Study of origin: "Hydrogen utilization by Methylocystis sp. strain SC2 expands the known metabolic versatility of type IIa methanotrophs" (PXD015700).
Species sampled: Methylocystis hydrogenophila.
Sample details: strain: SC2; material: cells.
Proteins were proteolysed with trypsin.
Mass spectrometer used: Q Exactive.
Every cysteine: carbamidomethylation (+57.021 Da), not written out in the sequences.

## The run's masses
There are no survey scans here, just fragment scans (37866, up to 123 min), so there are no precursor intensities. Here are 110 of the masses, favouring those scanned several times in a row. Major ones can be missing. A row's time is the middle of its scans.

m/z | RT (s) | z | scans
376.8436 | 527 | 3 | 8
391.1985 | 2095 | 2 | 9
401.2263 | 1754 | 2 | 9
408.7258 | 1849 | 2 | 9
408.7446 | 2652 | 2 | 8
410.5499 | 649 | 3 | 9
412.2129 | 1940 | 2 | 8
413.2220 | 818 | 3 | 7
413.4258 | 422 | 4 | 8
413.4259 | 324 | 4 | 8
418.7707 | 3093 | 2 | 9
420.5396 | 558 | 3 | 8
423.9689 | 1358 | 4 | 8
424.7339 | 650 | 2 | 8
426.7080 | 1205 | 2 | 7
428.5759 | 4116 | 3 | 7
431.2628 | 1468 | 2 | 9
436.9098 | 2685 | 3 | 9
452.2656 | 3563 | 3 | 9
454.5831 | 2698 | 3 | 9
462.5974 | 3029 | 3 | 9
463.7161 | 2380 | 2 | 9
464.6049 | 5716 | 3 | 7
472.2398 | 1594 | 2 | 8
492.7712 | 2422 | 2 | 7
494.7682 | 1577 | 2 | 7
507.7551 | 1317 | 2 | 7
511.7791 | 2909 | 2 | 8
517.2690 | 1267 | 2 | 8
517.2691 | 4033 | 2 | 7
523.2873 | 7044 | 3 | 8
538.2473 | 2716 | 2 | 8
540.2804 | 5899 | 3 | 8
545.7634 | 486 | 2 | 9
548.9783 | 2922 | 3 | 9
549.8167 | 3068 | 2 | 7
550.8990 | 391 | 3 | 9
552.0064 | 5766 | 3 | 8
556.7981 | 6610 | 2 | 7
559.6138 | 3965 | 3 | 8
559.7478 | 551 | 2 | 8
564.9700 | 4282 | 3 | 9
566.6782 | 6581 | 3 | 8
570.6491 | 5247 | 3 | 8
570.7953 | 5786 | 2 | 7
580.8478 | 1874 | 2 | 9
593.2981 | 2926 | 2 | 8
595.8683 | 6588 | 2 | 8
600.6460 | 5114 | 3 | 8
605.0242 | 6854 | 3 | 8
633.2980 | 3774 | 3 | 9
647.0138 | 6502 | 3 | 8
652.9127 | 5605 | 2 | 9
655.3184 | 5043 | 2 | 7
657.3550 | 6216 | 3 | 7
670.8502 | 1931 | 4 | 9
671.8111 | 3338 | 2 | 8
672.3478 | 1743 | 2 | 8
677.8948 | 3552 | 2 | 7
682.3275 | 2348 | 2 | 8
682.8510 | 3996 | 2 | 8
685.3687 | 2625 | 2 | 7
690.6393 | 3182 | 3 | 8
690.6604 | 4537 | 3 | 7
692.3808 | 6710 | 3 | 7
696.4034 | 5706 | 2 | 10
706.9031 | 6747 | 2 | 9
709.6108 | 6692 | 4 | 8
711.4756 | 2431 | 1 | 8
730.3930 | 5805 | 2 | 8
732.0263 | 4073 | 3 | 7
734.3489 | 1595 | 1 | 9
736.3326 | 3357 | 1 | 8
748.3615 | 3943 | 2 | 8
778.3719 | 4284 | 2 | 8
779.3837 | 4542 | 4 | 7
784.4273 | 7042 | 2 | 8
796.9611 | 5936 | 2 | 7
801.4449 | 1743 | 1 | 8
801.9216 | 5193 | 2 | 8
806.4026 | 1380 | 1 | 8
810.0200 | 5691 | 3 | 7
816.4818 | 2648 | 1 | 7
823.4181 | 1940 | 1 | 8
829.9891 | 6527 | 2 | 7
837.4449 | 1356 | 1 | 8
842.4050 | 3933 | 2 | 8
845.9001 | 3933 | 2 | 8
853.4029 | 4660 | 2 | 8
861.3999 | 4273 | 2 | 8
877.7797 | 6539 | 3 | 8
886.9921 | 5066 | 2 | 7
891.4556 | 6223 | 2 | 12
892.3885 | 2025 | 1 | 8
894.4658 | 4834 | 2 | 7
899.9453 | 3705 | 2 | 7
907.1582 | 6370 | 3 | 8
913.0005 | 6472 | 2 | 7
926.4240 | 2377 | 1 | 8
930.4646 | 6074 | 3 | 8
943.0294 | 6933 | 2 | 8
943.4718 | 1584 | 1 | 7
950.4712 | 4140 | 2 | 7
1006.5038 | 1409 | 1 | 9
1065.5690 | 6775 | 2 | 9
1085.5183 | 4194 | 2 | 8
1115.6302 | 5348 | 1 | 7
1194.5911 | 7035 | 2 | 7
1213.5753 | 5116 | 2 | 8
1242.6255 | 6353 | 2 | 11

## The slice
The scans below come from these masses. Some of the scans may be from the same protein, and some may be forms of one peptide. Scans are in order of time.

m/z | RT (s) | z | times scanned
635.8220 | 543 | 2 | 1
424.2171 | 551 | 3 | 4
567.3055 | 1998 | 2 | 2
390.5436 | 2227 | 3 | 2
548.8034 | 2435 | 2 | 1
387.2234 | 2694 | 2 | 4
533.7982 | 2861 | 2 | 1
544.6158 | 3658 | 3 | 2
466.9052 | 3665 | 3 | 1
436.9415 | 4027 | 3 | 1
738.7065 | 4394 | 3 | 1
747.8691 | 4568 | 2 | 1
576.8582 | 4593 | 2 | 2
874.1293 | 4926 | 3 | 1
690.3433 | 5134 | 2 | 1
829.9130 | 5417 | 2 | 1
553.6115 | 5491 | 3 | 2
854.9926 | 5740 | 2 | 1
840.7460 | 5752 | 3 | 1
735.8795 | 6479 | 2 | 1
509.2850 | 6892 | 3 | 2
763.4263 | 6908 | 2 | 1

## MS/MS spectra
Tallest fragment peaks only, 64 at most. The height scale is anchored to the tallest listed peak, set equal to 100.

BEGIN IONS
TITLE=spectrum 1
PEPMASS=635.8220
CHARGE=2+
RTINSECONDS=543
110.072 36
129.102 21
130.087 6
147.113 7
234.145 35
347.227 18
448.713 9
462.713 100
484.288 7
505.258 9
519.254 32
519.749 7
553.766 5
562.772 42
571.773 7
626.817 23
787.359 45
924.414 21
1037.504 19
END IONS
Top hit: AREETAEHLSK - 90%
From: Glycine--tRNA ligase beta subunit (glyS, A0A3G8M4K5, Methylocystis rosea)
Assignments:
mz,ion
110.072,Imm-H
129.102,y1-H2O
130.087,y1-NH3
147.113,y1
234.145,y2
347.227,y3
462.713,b8^2+
484.288,y4
519.254,b9^2+
553.766,b10-H2O^2+
562.772,b10^2+
626.817,precursor-H2O^2+
787.359,b7
924.414,b8
1037.504,b9

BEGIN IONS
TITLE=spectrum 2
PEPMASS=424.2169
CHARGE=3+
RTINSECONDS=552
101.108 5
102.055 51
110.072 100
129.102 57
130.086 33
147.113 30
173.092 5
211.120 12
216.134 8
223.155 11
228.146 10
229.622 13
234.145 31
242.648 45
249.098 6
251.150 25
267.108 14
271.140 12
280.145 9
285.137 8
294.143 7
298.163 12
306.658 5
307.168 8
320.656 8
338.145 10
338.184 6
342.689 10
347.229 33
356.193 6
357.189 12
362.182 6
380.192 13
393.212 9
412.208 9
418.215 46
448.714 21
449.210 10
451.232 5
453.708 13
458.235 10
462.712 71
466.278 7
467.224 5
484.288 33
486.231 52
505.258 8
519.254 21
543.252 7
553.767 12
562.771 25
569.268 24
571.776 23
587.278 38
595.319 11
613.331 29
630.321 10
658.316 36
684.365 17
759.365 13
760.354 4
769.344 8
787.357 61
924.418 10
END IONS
The same neutral mass as scan 1, at another charge and at about the same time. The peaks in common include that scan's b8, b8^2+, b9^2+, b10^2+, y1, y2, y3 and y4.
Top hit: AREETAEHLSK - 99%
From: Glycine--tRNA ligase beta subunit (glyS, A0A3G8M4K5, Methylocystis rosea)
Assignments:
mz,ion
101.108,Imm-K
102.055,Imm-E
110.072,Imm-H
129.102,y1-H2O
130.086,y1-NH3
147.113,y1
173.092,int. TA
211.120,b2-NH3
216.134,y2-H2O
223.155,int. HL-CO
228.146,b2
234.145,y2
242.648,y4^2+
249.098,int. EH-H2O
251.150,int. HL
267.108,int. EH
285.137,b5-H2O^2+
294.143,b5^2+
298.163,y5-H2O^2+
307.168,y5^2+
320.656,b6-H2O^2+
338.145,int. AEH
338.184,int. HLS
342.689,y6^2+
347.229,y3
357.189,b3
362.182,int. EHL-H2O
380.192,int. EHL
393.212,y7^2+
418.215,precursor-H2O^3+
451.232,int. AEHL
453.708,b8-H2O^2+
458.235,a4
462.712,b8^2+
466.278,y4-H2O
467.224,int. EHLS
484.288,y4
486.231,b4
519.254,b9^2+
553.767,b10-H2O^2+
562.771,b10^2+
569.268,b5-H2O
587.278,b5
595.319,y5-H2O
613.331,y5
630.321,a6
658.316,b6
684.365,y6
759.365,a7
769.344,b7-H2O
787.357,b7
924.418,b8

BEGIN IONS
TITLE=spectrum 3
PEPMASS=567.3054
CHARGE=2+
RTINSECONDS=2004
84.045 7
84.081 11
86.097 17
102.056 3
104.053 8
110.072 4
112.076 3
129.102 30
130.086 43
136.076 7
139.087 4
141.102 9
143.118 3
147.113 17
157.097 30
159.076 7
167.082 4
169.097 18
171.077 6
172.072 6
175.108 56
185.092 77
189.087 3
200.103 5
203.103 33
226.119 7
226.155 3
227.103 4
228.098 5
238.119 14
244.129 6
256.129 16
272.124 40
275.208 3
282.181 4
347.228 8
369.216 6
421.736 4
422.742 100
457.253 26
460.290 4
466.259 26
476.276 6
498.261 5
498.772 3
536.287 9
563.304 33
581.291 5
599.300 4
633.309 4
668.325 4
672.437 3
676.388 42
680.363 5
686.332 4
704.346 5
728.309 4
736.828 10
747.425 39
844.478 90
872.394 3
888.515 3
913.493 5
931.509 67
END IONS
Top hit: TTSPALSETVK - 99%
From: a variant or close relative of Energy transducer TonB (F7D13_11010, A0ABX6EIA4, Methylocystis rosea)
Assignments:
mz,ion
84.045,Imm-E-H2O
84.081,Imm-K-NH3
86.097,Imm-L/I
102.056,Imm-E
129.102,y1-H2O
130.086,y1-NH3
141.102,int. PA-CO
147.113,y1
169.097,int. PA
171.077,int. TS-H2O
175.108,a2
185.092,b2-H2O
189.087,int. TS
203.103,b2
238.119,int. SPA-H2O
256.129,int. SPA
272.124,b3-H2O
282.181,int. PAL
347.228,y3
369.216,int. SPAL
422.742,y8^2+
457.253,y9-H2O^2+
466.259,y9^2+
476.276,y4
563.304,y5
599.300,int. PALSET
676.388,y6
747.425,y7
844.478,y8
913.493,y9-H2O
931.509,y9

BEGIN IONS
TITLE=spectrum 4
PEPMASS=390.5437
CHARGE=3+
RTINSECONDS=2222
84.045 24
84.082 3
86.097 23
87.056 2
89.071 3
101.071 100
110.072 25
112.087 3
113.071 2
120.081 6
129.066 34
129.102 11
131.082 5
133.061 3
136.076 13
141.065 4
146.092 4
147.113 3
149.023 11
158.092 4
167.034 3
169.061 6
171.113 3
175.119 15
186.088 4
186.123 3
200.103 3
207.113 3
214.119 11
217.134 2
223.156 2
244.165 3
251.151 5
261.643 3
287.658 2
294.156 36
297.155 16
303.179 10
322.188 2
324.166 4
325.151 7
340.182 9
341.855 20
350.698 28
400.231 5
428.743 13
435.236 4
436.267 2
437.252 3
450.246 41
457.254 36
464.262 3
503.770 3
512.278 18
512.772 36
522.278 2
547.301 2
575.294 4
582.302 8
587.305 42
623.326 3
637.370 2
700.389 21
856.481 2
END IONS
Top hit: GAQGGVLHFQR - 99%
From: META domain-containing protein (EHO51_13895, A0A3G8M754, Methylocystis rosea)
Assignments:
mz,ion
84.045,Imm-Q-NH3
86.097,Imm-L/I
101.071,a2
110.072,Imm-H
112.087,Imm-R-NH3
120.081,Imm-F
129.066,b2
158.092,y1-NH3
175.119,y1
186.088,int. QG
200.103,int. AQ
214.119,int. GGV
223.156,int. LH-CO
251.151,int. LH
294.156,y4^2+
303.179,y2
350.698,y5^2+
400.231,y6^2+
428.743,y7^2+
450.246,y3
457.254,y8^2+
512.772,y9-NH3^2+
587.305,y4
700.389,y5
856.481,y7

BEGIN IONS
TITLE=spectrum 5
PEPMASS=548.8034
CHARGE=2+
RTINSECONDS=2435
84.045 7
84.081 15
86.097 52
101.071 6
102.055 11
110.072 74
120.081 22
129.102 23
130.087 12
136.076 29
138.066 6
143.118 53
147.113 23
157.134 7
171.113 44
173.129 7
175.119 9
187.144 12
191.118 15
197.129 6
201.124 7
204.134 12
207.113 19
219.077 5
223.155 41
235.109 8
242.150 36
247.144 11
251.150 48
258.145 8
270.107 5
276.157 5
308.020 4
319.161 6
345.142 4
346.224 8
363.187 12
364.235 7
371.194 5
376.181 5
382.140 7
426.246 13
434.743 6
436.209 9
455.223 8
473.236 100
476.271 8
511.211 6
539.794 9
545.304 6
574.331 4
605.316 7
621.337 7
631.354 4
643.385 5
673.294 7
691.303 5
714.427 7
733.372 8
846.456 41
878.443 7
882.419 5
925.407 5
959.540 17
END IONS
Top hit: HLLQELSEK - 99%
From: Transcriptional regulator (EHO51_14415, A0A3G8M7F5, Methylocystis rosea)
Assignments:
mz,ion
84.045,Imm-E-H2O
84.081,Imm-K-NH3
86.097,Imm-L/I
101.071,Imm-Q
102.055,Imm-E
110.072,Imm-H
129.102,y1-H2O
130.087,y1-NH3
147.113,y1
223.155,a2
251.150,b2
258.145,y2-H2O
276.157,y2
346.224,b3-H2O
363.187,y3
364.235,b3
371.194,int. LQE
476.271,y4
539.794,precursor-H2O^2+
605.316,y5
621.337,b5
733.372,y6
846.456,y7
959.540,y8

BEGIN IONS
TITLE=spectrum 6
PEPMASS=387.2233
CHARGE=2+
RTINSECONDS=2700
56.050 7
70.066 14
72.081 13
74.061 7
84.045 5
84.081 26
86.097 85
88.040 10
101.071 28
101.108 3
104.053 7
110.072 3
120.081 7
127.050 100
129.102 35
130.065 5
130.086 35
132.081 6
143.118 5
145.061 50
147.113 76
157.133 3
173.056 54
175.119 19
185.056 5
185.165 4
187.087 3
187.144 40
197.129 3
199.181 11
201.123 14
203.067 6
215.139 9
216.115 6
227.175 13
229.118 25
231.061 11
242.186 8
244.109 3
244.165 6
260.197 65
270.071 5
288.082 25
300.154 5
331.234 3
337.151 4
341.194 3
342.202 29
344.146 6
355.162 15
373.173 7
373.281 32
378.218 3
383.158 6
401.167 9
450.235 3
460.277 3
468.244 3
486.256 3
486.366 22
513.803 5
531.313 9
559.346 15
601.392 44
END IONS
Top hit: GDDLILK - 99%
From: META domain-containing protein (EHO51_13895, A0A3G8M754, Methylocystis rosea)
Assignments:
mz,ion
84.081,Imm-K-NH3
86.097,Imm-L/I
88.040,Imm-D
101.108,Imm-K
129.102,y1-H2O
130.086,y1-NH3
145.061,a2
147.113,y1
173.056,b2
199.181,int. LI-CO
201.123,int. DL-CO
203.067,int. DD-CO
227.175,int. LI
229.118,int. DL
231.061,int. DD
242.186,y2-H2O
260.197,y2
270.071,b3-H2O
288.082,b3
342.202,int. DLI
344.146,int. DDL
373.173,a4
373.281,y3
378.218,precursor-H2O^2+
383.158,b4-H2O
401.167,b4
486.366,y4
601.392,y5

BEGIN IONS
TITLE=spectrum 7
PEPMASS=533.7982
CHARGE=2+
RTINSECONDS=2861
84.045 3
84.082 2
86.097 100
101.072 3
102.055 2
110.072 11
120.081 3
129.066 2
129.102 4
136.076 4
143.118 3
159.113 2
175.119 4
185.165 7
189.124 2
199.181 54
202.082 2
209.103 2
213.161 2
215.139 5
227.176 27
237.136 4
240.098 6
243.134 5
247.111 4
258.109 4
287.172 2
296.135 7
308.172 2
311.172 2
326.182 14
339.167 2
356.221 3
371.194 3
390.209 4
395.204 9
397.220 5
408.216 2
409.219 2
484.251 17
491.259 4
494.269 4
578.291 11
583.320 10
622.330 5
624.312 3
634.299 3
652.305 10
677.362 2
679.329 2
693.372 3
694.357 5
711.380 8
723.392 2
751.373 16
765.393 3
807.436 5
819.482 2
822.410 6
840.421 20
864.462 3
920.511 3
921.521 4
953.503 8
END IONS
Top hit: ILEQVSAHVA - 99%
From: Sulfur carrier protein FdhD (fdhD, A0ABX6EFF8, Methylocystis rosea)
Assignments:
mz,ion
84.045,Imm-E-H2O
86.097,Imm-L/I
101.072,Imm-Q
102.055,Imm-E
110.072,Imm-H
189.124,y2
199.181,a2
209.103,int. AH
215.139,int. LE-CO
227.176,b2
237.136,int. HV
240.098,int. EQ-H2O
243.134,int. LE
258.109,int. EQ
296.135,int. SAH
308.172,y3-H2O
326.182,y3
356.221,b3
371.194,int. LEQ
395.204,int. VSAH
397.220,y4
484.251,y5
583.320,y6
693.372,y7-H2O
694.357,y7-NH3
711.380,y7
822.410,y8-H2O
840.421,y8
953.503,y9
Another precursor seems to contribute: VLATHGVELVSTGGTR, 3+, precursor 532.96. Ions: y1 175.119, b2 213.161, y4 390.209, y5 491.259, y6 578.291, y7 677.362, b8 807.436

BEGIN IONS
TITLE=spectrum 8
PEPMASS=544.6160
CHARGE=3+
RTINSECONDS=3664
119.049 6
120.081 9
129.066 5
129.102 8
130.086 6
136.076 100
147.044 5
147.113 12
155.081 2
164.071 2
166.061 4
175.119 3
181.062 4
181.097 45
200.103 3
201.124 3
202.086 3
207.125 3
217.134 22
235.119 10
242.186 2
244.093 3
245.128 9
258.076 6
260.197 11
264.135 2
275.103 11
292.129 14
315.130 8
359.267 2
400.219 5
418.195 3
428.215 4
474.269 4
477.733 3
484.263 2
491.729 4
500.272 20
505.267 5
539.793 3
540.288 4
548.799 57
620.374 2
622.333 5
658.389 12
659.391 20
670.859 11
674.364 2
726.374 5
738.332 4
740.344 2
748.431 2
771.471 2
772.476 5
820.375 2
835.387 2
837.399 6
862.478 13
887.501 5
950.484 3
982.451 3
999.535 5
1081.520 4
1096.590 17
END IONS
Top hit: YQPFPHNQNFVLK - 99%
From: META domain-containing protein (EHO51_13895, A0A3G8M754, Methylocystis rosea)
Assignments:
mz,ion
120.081,Imm-F
129.102,y1-H2O
130.086,y1-NH3
136.076,Imm-Y
147.113,y1
207.125,int. PH-CO
217.134,int. PF-CO
235.119,int. PH
242.186,y2-H2O
245.128,int. PF
260.197,y2
264.135,a2
275.103,b2-NH3
292.129,b2
359.267,y3
474.269,int. NFVL
500.272,y8^2+
540.288,y9-NH3^2+
548.799,y9^2+
620.374,y5
622.333,y10^2+
670.859,y11^2+
726.374,y12-NH3^2+
738.332,int. PHNQNF
748.431,y6
862.478,y7
999.535,y8
1096.590,y9

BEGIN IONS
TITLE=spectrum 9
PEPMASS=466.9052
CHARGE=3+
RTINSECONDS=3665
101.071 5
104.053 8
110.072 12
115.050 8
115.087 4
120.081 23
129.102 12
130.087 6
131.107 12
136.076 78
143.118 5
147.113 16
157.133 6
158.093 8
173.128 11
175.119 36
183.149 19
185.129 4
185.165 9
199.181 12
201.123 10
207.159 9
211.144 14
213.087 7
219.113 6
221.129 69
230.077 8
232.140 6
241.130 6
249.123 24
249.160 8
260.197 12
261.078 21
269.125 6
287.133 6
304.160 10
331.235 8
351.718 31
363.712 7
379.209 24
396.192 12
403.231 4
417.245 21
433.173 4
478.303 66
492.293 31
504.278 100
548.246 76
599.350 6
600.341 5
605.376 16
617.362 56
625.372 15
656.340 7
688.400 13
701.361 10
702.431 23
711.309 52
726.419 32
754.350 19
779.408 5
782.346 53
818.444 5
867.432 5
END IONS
Top hit: RFEDYALSLER - 99%
From: Glycine--tRNA ligase beta subunit (glyS, A0A3G8M4K5, Methylocystis rosea)
Assignments:
mz,ion
120.081,Imm-F
136.076,Imm-Y
157.133,int. AL-CO
158.093,y1-NH3
173.128,int. LS-CO
175.119,y1
185.129,int. AL
201.123,int. LS
287.133,y2-NH3
304.160,y2
417.245,y3
504.278,y4
548.246,b4
599.350,y5-H2O
600.341,y5-NH3
617.362,y5
688.400,y6
711.309,b5
754.350,a6
782.346,b6

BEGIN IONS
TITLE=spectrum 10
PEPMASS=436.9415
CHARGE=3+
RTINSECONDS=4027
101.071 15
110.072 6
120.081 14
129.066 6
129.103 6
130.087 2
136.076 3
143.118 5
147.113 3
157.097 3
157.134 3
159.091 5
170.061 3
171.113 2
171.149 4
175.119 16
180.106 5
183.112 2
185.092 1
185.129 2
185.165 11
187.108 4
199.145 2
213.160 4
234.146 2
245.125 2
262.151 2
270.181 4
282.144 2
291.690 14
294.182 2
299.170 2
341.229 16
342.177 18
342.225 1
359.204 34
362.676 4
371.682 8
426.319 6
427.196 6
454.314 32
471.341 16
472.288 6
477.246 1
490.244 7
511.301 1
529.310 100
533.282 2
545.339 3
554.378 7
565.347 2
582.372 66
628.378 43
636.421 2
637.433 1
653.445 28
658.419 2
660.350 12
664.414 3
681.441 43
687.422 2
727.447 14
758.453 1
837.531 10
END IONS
Top hit: RLALQVVGLPSR - 99%
From: Glycine--tRNA ligase beta subunit (glyS, A0A3G8M4K5, Methylocystis rosea)
Assignments:
mz,ion
101.071,Imm-Q
129.103,int. VG-CO
143.118,int. GL-CO
157.097,int. VG
157.134,int. LA-CO
171.113,int. GL
171.149,int. VV-CO
175.119,y1
180.106,y3^2+
185.092,int. PS
185.129,int. LA
199.145,int. VV
245.125,y2-NH3
262.151,y2
270.181,int. VGL
291.690,b5^2+
341.229,b3
342.177,y3-NH3
359.204,y3
426.319,a4
454.314,b4
472.288,y4
511.301,y5-H2O
529.310,y5
554.378,a5
565.347,b5-NH3
582.372,b5
628.378,y6
653.445,a6
664.414,b6-NH3
681.441,b6
727.447,y7
837.531,b8

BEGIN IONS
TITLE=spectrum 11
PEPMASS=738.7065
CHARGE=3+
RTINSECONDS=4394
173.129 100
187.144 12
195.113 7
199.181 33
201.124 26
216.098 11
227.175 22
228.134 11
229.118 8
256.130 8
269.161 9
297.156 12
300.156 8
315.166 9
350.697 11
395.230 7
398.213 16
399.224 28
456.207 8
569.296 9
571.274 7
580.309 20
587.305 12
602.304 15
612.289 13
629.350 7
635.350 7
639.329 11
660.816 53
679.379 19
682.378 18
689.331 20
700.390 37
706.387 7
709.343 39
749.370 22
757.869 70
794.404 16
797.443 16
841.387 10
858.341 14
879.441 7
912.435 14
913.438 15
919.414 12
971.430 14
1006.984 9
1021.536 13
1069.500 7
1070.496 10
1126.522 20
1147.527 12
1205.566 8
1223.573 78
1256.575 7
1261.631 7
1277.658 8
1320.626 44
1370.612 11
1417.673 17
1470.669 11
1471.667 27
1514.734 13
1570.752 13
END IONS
Top hit: ILSSVEAPPPPGGSMDVGQTFK - 99%
From: Energy transducer TonB (F7D13_11010, A0ABX6EIA4, Methylocystis rosea)
Assignments:
mz,ion
173.129,int. LS-CO
195.113,int. PP
199.181,a2
201.124,int. LS
227.175,b2
229.118,int. VE
300.156,int. VEA
395.230,y3
580.309,y5
612.289,y12^2+
629.350,b6
660.816,y13^2+
679.379,y6
682.378,b7-H2O
700.390,b7
709.343,y14^2+
757.869,y15^2+
794.404,y7
797.443,b8
1069.500,y10
1126.522,y11
1205.566,y12-H2O
1223.573,y12
1320.626,y13
1417.673,y14
1514.734,y15

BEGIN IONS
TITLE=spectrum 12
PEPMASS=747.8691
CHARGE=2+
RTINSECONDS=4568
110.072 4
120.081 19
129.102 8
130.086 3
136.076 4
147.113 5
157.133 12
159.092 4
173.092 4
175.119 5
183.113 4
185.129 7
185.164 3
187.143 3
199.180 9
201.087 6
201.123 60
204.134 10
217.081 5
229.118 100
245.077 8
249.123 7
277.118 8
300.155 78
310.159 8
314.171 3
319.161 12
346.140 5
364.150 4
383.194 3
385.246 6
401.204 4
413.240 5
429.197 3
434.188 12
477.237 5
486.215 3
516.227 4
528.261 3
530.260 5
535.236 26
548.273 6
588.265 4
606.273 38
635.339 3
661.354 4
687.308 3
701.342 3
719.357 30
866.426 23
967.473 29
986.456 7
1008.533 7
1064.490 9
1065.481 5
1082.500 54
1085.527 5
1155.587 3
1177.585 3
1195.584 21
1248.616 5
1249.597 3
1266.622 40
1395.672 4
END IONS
Top hit: no reliable match

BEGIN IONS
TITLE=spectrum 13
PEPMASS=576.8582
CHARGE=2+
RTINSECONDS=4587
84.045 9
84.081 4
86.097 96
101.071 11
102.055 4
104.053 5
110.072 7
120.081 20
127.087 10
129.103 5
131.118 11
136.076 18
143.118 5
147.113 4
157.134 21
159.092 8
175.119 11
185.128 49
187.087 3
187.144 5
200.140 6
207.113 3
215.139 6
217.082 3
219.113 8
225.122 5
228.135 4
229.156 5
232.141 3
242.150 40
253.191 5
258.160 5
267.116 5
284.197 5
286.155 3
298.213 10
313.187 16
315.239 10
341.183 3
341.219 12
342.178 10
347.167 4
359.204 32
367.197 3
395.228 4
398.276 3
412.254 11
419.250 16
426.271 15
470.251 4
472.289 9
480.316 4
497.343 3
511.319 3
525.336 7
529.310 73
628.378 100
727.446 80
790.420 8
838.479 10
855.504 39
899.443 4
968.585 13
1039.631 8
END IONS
Compared with scan 10, this peptide measures about 156.10 Da lighter. Recurring here: that scan's y1, y3, y4, y5, y6 and y7. Shifted by that mass: that scan's b3 to 185.128 (b2 here), b4 to 298.213 (b3 here), b5 to 426.271 (b4 here), b6 to 525.336 (b5 here).
Top hit: LALQVVGLPSR - 99%
From: Glycine--tRNA ligase beta subunit (glyS, A0A3G8M4K5, Methylocystis rosea)
Assignments:
mz,ion
84.045,Imm-Q-NH3
86.097,Imm-L/I
101.071,Imm-Q
157.134,a2
175.119,y1
185.128,b2
200.140,int. QV-CO
228.135,int. QV
242.150,int. LQ
298.213,b3
313.187,int. ALQ
341.219,int. LQV
342.178,y3-NH3
359.204,y3
398.276,a4
412.254,int. ALQV
419.250,y8-H2O^2+
426.271,b4
472.289,y4
497.343,a5
525.336,b5
529.310,y5
628.378,y6
727.446,y7
838.479,y8-NH3
855.504,y8
968.585,y9
1039.631,y10

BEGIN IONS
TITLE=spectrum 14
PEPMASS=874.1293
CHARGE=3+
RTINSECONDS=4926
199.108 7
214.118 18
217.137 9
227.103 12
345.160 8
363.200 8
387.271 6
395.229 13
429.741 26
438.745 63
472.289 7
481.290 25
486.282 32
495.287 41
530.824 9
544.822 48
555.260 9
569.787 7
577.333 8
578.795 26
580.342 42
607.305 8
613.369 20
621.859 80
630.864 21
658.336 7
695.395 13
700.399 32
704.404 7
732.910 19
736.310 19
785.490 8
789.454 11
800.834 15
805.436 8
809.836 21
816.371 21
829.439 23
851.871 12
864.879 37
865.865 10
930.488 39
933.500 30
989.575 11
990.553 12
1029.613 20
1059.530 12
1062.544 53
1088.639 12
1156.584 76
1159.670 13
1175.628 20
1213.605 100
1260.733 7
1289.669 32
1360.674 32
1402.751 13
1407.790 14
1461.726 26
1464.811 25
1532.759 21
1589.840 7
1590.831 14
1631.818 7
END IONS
Top hit: WVRPLHSIVATFGPETESPEIVR - 99%
From: Glycine--tRNA ligase beta subunit (glyS, A0A3G8M4K5, Methylocystis rosea)
Assignments:
mz,ion
199.108,int. PE-CO
227.103,int. PE
387.271,y3
395.229,b6^2+
429.741,b7-H2O^2+
438.745,b7^2+
486.282,b8-H2O^2+
495.287,b8^2+
544.822,b9^2+
569.787,y10-H2O^2+
578.795,y10^2+
580.342,b10^2+
607.305,y11^2+
613.369,y5
621.859,b11-H2O^2+
630.864,b11^2+
695.395,b12-H2O^2+
700.399,y6
704.404,b12^2+
732.910,b13^2+
789.454,b6
829.439,y7
930.488,y8
989.575,b8
1059.530,y9
1088.639,b9
1156.584,y10
1159.670,b10
1213.605,y11
1260.733,b11
1360.674,y12
1407.790,b12
1461.726,y13
1464.811,b13
1532.759,y14
1631.818,y15
Another precursor seems to contribute: AAAMLNIEGAEVTITSR, 2+, precursor 873.96. Ions: b3 214.118, b4 345.160, y3 363.200, y5 577.333, y7 805.436, y9 933.500, y10 1062.544, y11 1175.628, y12 1289.669, y13 1402.751

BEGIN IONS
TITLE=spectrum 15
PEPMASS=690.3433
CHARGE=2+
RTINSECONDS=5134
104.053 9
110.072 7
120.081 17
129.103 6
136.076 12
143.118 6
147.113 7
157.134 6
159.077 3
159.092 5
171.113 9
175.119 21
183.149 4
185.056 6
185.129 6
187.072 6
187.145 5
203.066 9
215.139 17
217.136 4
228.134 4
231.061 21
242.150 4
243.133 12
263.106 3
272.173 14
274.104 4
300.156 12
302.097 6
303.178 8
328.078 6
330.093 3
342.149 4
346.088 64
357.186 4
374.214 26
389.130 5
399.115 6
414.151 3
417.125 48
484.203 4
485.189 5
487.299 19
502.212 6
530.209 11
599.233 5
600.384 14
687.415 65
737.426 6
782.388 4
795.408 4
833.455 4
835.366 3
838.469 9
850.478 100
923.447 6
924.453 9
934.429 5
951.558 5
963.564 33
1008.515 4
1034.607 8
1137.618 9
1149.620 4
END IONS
Top hit: DDDALYSLIAQR - 99%
From: Transcriptional regulator (EHO51_14415, A0A3G8M7F5, Methylocystis rosea)
Assignments:
mz,ion
136.076,Imm-Y
157.134,int. AL-CO
159.077,int. DA-CO
175.119,y1
185.129,int. AL
187.072,int. DA
203.066,a2
231.061,b2
300.156,int. DAL
302.097,int. DDA
303.178,y2
328.078,b3-H2O
346.088,b3
357.186,y3-NH3
374.214,y3
389.130,a4
399.115,b4-H2O
417.125,b4
487.299,y4
502.212,a5
530.209,b5
600.384,y5
687.415,y6
833.455,y7-NH3
850.478,y7
963.564,y8
1034.607,y9
1149.620,y10

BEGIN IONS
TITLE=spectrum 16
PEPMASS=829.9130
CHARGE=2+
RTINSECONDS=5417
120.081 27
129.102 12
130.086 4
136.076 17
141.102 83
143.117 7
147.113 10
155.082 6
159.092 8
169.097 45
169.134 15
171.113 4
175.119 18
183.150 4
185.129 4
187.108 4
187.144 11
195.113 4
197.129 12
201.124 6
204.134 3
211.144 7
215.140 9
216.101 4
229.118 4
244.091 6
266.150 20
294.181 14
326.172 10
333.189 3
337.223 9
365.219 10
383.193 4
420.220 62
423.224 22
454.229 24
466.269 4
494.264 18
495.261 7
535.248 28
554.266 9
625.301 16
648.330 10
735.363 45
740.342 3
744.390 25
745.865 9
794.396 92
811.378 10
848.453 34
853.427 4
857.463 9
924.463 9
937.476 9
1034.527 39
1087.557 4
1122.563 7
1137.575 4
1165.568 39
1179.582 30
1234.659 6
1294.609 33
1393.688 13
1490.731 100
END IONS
Top hit: APPVEMWISIDSTGR - 99%
From: META domain-containing protein (EHO51_13895, A0A3G8M754, Methylocystis rosea)
Assignments:
mz,ion
141.102,a2
159.092,Imm-W
169.097,b2
169.134,int. PV-CO
175.119,y1
195.113,int. PP
197.129,int. PV
201.124,int. IS
229.118,int. VE
266.150,b3
294.181,int. PPV
326.172,int. PVE
333.189,y3
337.223,a4
365.219,b4
420.220,y4
423.224,int. PPVE
466.269,a5
494.264,b5
535.248,y5
554.266,int. PPVEM
625.301,b6
648.330,y6
735.363,y7
740.342,int. PPVEMW
745.865,y13^2+
794.396,y14^2+
811.378,b7
848.453,y8
924.463,b8
1034.527,y9
1165.568,y10
1294.609,y11
1393.688,y12
1490.731,y13

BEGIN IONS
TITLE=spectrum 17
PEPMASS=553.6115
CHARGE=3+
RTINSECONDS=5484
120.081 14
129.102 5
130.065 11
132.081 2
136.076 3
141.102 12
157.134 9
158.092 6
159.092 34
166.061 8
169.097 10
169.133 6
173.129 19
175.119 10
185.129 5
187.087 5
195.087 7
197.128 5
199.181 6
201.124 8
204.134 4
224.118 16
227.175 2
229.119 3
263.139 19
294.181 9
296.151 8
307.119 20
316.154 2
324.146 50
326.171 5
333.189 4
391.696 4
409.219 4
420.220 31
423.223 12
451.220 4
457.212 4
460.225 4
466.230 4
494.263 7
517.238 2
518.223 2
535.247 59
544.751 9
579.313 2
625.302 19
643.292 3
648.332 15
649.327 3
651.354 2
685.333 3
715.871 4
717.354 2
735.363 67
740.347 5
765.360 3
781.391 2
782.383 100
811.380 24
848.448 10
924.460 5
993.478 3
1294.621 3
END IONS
Same neutral mass as scan 16, at another charge. The peaks in common include that scan's y1, y3, y4, y5, y6, y7, y8 and y11.
Top hit: APPVEMWISIDSTGR - 99%
From: META domain-containing protein (EHO51_13895, A0A3G8M754, Methylocystis rosea)
Assignments:
mz,ion
141.102,a2
158.092,y1-NH3
159.092,Imm-W
169.097,b2
169.133,int. PV-CO
173.129,int. IS-CO
175.119,y1
197.128,int. PV
201.124,int. IS
229.119,int. VE
294.181,int. PPV
316.154,y6-NH3^2+
326.171,int. PVE
333.189,y3
420.220,y4
423.223,int. PPVE
457.212,int. PVEM
494.263,b5
517.238,y5-H2O
518.223,y5-NH3
535.247,y5
625.302,b6
643.292,int. PVEMW
648.332,y6
717.354,y7-H2O
735.363,y7
740.347,int. PPVEMW
811.380,b7
848.448,y8
924.460,b8
993.478,b9-H2O
1294.621,y11

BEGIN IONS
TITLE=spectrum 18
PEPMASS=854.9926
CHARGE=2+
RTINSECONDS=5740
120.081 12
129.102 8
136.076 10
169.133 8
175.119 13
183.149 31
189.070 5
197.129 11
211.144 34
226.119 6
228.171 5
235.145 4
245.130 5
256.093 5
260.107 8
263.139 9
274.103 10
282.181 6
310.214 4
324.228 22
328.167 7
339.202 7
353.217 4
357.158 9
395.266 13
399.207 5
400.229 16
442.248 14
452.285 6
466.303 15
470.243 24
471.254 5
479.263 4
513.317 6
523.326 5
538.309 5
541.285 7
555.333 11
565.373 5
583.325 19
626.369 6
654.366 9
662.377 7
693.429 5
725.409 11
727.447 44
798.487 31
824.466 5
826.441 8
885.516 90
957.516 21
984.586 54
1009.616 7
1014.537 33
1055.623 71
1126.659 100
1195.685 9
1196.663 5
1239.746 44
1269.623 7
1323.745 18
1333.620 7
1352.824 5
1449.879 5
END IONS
Top hit: MGAPIIAAVSAPTALAVR - 99%
From: Sulfur carrier protein FdhD (fdhD, A0ABX6EFF8, Methylocystis rosea)
Assignments:
mz,ion
175.119,y1
183.149,int. PI-CO
189.070,b2
211.144,int. PI
226.119,int. GAP
260.107,b3
282.181,int. API
324.228,int. PII
339.202,int. GAPI
357.158,b4
395.266,int. APII
442.248,a5
466.303,int. PIIAA
470.243,b5
555.333,a6
565.373,int. PIIAAV
583.325,b6
626.369,a7
654.366,b7
725.409,b8
727.447,y7
798.487,y8
824.466,b9
885.516,y9
984.586,y10
1055.623,y11
1126.659,y12
1239.746,y13
1352.824,y14
1449.879,y15

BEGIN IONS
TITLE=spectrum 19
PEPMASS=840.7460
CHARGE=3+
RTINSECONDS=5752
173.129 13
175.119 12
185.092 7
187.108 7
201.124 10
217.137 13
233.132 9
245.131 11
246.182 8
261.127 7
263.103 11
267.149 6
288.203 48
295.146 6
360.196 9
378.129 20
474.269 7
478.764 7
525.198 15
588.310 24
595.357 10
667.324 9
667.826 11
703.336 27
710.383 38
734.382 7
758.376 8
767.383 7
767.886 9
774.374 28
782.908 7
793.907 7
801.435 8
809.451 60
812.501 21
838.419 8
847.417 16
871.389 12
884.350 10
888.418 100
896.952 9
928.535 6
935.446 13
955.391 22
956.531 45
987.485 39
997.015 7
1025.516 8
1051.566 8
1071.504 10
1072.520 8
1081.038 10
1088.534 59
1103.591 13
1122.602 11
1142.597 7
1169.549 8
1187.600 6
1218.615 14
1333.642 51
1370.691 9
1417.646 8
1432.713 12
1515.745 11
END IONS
Top hit: LREPVDVFFDDVTVNADNADLR - 99%
From: Glycine--tRNA ligase beta subunit (glyS, A0A3G8M4K5, Methylocystis rosea)
Assignments:
mz,ion
173.129,int. VT-CO
175.119,y1
201.124,int. VT
263.103,int. FD
267.149,int. FF-CO
288.203,y2
295.146,int. FF
378.129,int. FDD
474.269,y4
478.764,b8^2+
525.198,int. FFDD
588.310,y5
595.357,b5
667.324,b11^2+
667.826,b11^2+ M+1
703.336,y6
710.383,b6
758.376,b13-H2O^2+
767.383,b13^2+
767.886,b13^2+ M+1
774.374,y7
809.451,b7
871.389,y8-NH3
888.418,y8
987.485,y9
1071.504,y10-NH3
1088.534,y10
1103.591,b9
1187.600,y11
1218.615,b10
1333.642,b11
1417.646,y13
1432.713,b12
1515.745,b13-H2O

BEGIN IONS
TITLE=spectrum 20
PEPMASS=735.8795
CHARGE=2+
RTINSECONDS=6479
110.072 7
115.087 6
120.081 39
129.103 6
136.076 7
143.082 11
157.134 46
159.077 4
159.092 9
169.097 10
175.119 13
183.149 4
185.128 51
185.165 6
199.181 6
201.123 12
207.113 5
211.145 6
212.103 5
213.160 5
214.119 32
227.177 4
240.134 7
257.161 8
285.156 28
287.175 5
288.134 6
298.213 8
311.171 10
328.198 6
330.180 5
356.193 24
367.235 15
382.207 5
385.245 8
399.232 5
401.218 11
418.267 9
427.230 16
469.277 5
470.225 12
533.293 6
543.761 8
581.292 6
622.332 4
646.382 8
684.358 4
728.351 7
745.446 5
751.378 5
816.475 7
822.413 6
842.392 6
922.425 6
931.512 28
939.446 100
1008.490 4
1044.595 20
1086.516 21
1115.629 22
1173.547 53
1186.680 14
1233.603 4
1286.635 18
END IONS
Top hit: AIISFPNFGYWR - 99%
From: Methionine biosynthesis protein MetW (metW, A0ABX6EHW7, Methylocystis rosea)
Assignments:
mz,ion
120.081,Imm-F
136.076,Imm-Y
157.134,a2
159.092,Imm-W
175.119,y1
185.128,b2
199.181,int. II-CO
201.123,int. IS
212.103,int. PN
227.177,int. II
298.213,b3
367.235,b4-H2O
385.245,b4
470.225,y7^2+
543.761,y8^2+
728.351,y5
842.392,y6
922.425,y7-NH3
939.446,y7
1086.516,y8
1173.547,y9
1286.635,y10
Another precursor seems to contribute: AAAAAAIDAVIDGITK, 2+, precursor 735.91. Ions: b2 143.082, b3 214.119, b4 285.156, b5 356.193, y4 418.267, b6 427.230, y5 533.293, y7 745.446, y9 931.512, y10 1044.595, y11 1115.629

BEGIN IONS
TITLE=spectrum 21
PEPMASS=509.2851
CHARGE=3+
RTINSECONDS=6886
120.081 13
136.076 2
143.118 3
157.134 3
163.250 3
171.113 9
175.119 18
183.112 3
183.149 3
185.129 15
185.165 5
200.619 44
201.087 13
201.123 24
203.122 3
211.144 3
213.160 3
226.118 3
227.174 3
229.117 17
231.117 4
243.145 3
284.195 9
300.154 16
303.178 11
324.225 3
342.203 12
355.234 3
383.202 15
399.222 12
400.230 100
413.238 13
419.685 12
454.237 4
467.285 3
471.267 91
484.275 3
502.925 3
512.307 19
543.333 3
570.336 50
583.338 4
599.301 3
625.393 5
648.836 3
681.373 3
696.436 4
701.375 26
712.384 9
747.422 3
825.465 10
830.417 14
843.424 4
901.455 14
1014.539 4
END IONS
Top hit: LDLAVIAEMVAPGAR - 99%
From: Methionine biosynthesis protein MetW (metW, A0ABX6EHW7, Methylocystis rosea)
Assignments:
mz,ion
143.118,int. AV-CO
157.134,int. LA-CO
171.113,int. AV
175.119,y1
185.129,int. LA
185.165,int. VI-CO
200.619,y4^2+
201.087,int. AE
201.123,a2
203.122,int. MV-CO
213.160,int. VI
226.118,int. APG
229.117,b2
231.117,int. MV
284.195,int. LAV
300.154,int. DLA
303.178,y3
342.203,b3
355.234,int. AVIA
383.202,y4-NH3
399.222,int. DLAV
400.230,y4
413.238,b4
454.237,y5-NH3
471.267,y5
512.307,b5
570.336,y6
625.393,b6
696.436,b7
701.375,y7
825.465,b8
830.417,y8
901.455,y9
1014.539,y10

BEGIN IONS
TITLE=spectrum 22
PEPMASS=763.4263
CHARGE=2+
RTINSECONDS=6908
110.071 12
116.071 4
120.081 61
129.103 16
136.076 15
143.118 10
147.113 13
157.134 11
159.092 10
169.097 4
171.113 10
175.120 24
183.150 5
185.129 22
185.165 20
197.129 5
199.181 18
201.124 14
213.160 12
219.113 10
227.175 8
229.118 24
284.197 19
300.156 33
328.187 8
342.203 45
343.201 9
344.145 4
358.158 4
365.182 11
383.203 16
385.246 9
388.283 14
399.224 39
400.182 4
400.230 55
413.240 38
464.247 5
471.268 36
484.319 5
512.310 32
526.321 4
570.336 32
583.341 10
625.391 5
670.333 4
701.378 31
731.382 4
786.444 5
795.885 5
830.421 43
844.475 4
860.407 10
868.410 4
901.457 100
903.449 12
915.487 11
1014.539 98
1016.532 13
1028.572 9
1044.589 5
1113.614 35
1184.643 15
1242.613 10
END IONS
The same neutral mass as scan 21, in a different charge state and at about the same time. The peaks in common include that scan's y1, y4, y5, y6, y7, y8, y9 and y10.
Top hit: LDLAVIAEMVAPGAR - 99%
From: Methionine biosynthesis protein MetW (metW, A0ABX6EHW7, Methylocystis rosea)
Assignments:
mz,ion
143.118,int. AV-CO
157.134,int. LA-CO
169.097,int. AP
171.113,int. AV
175.120,y1
185.129,int. LA
185.165,int. VI-CO
201.124,a2
213.160,int. VI
229.118,b2
284.197,int. LAV
300.156,int. DLA
342.203,b3
383.203,y4-NH3
385.246,a4
399.224,int. DLAV
400.230,y4
413.240,b4
471.268,y5
512.310,b5
570.336,y6
625.391,b6
701.378,y7
830.421,y8
901.457,y9
1014.539,y10
1113.614,y11
1184.643,y12

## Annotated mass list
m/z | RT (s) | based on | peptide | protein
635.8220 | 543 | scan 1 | AREETAEHLSK | glyS
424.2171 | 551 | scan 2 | AREETAEHLSK | glyS
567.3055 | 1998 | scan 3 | TTSPALSETVK | a variant or close relative of Energy transducer TonB (A0ABX6EIA4)
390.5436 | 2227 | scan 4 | GAQGGVLHFQR | META domain-containing protein (A0A3G8M754)
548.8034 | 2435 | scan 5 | HLLQELSEK | Transcriptional regulator (A0A3G8M7F5)
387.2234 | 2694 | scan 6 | GDDLILK | META domain-containing protein (A0A3G8M754)
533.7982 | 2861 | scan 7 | ILEQVSAHVA | fdhD
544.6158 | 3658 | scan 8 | YQPFPHNQNFVLK | META domain-containing protein (A0A3G8M754)
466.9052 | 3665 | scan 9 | RFEDYALSLER | glyS
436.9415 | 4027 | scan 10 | RLALQVVGLPSR | glyS
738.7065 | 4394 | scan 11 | ILSSVEAPPPPGGSMDVGQTFK | Energy transducer TonB (A0ABX6EIA4)
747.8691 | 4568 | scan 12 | not assigned | -
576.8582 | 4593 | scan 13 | LALQVVGLPSR | glyS
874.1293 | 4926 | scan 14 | WVRPLHSIVATFGPETESPEIVR | glyS
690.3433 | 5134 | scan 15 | DDDALYSLIAQR | Transcriptional regulator (A0A3G8M7F5)
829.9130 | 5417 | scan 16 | APPVEMWISIDSTGR | META domain-containing protein (A0A3G8M754)
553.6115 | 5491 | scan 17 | APPVEMWISIDSTGR | META domain-containing protein (A0A3G8M754)
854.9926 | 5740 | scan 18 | MGAPIIAAVSAPTALAVR | fdhD
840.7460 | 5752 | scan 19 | LREPVDVFFDDVTVNADNADLR | glyS
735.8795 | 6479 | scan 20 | AIISFPNFGYWR | metW
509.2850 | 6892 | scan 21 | LDLAVIAEMVAPGAR | metW
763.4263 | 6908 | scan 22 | LDLAVIAEMVAPGAR | metW

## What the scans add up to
- Scans 1, 2, 9, 10, 13, 14 and 19: 6 peptides of Glycine--tRNA ligase beta subunit (glyS, A0A3G8M4K5, Methylocystis rosea). These scans cover residues 51-62, 155-177, 204-214, 677-687 and 700-721 of its 751 residues.
- Scans 3 and 11: 2 peptides of Energy transducer TonB (F7D13_11010, A0ABX6EIA4, Methylocystis rosea) or of its close relatives.
- Scans 4, 6, 8, 16 and 17: 4 peptides of META domain-containing protein (EHO51_13895, A0A3G8M754, Methylocystis rosea). These scans cover residues 58-70, 76-90 and 149-166 of its 168 residues.
- Scans 5 and 15: 2 peptides of Transcriptional regulator (EHO51_14415, A0A3G8M7F5, Methylocystis rosea). These scans cover residues 23-31 and 137-148 of its 154 residues.
- Scans 7 and 18: 2 peptides of Sulfur carrier protein FdhD (fdhD, A0ABX6EFF8, Methylocystis rosea). These scans cover residues 222-239 and 266-275 of its 275 residues.
- Scans 20, 21 and 22: 2 peptides of Methionine biosynthesis protein MetW (metW, A0ABX6EHW7, Methylocystis rosea). These scans cover residues 22-36 and 125-136 of its 222 residues.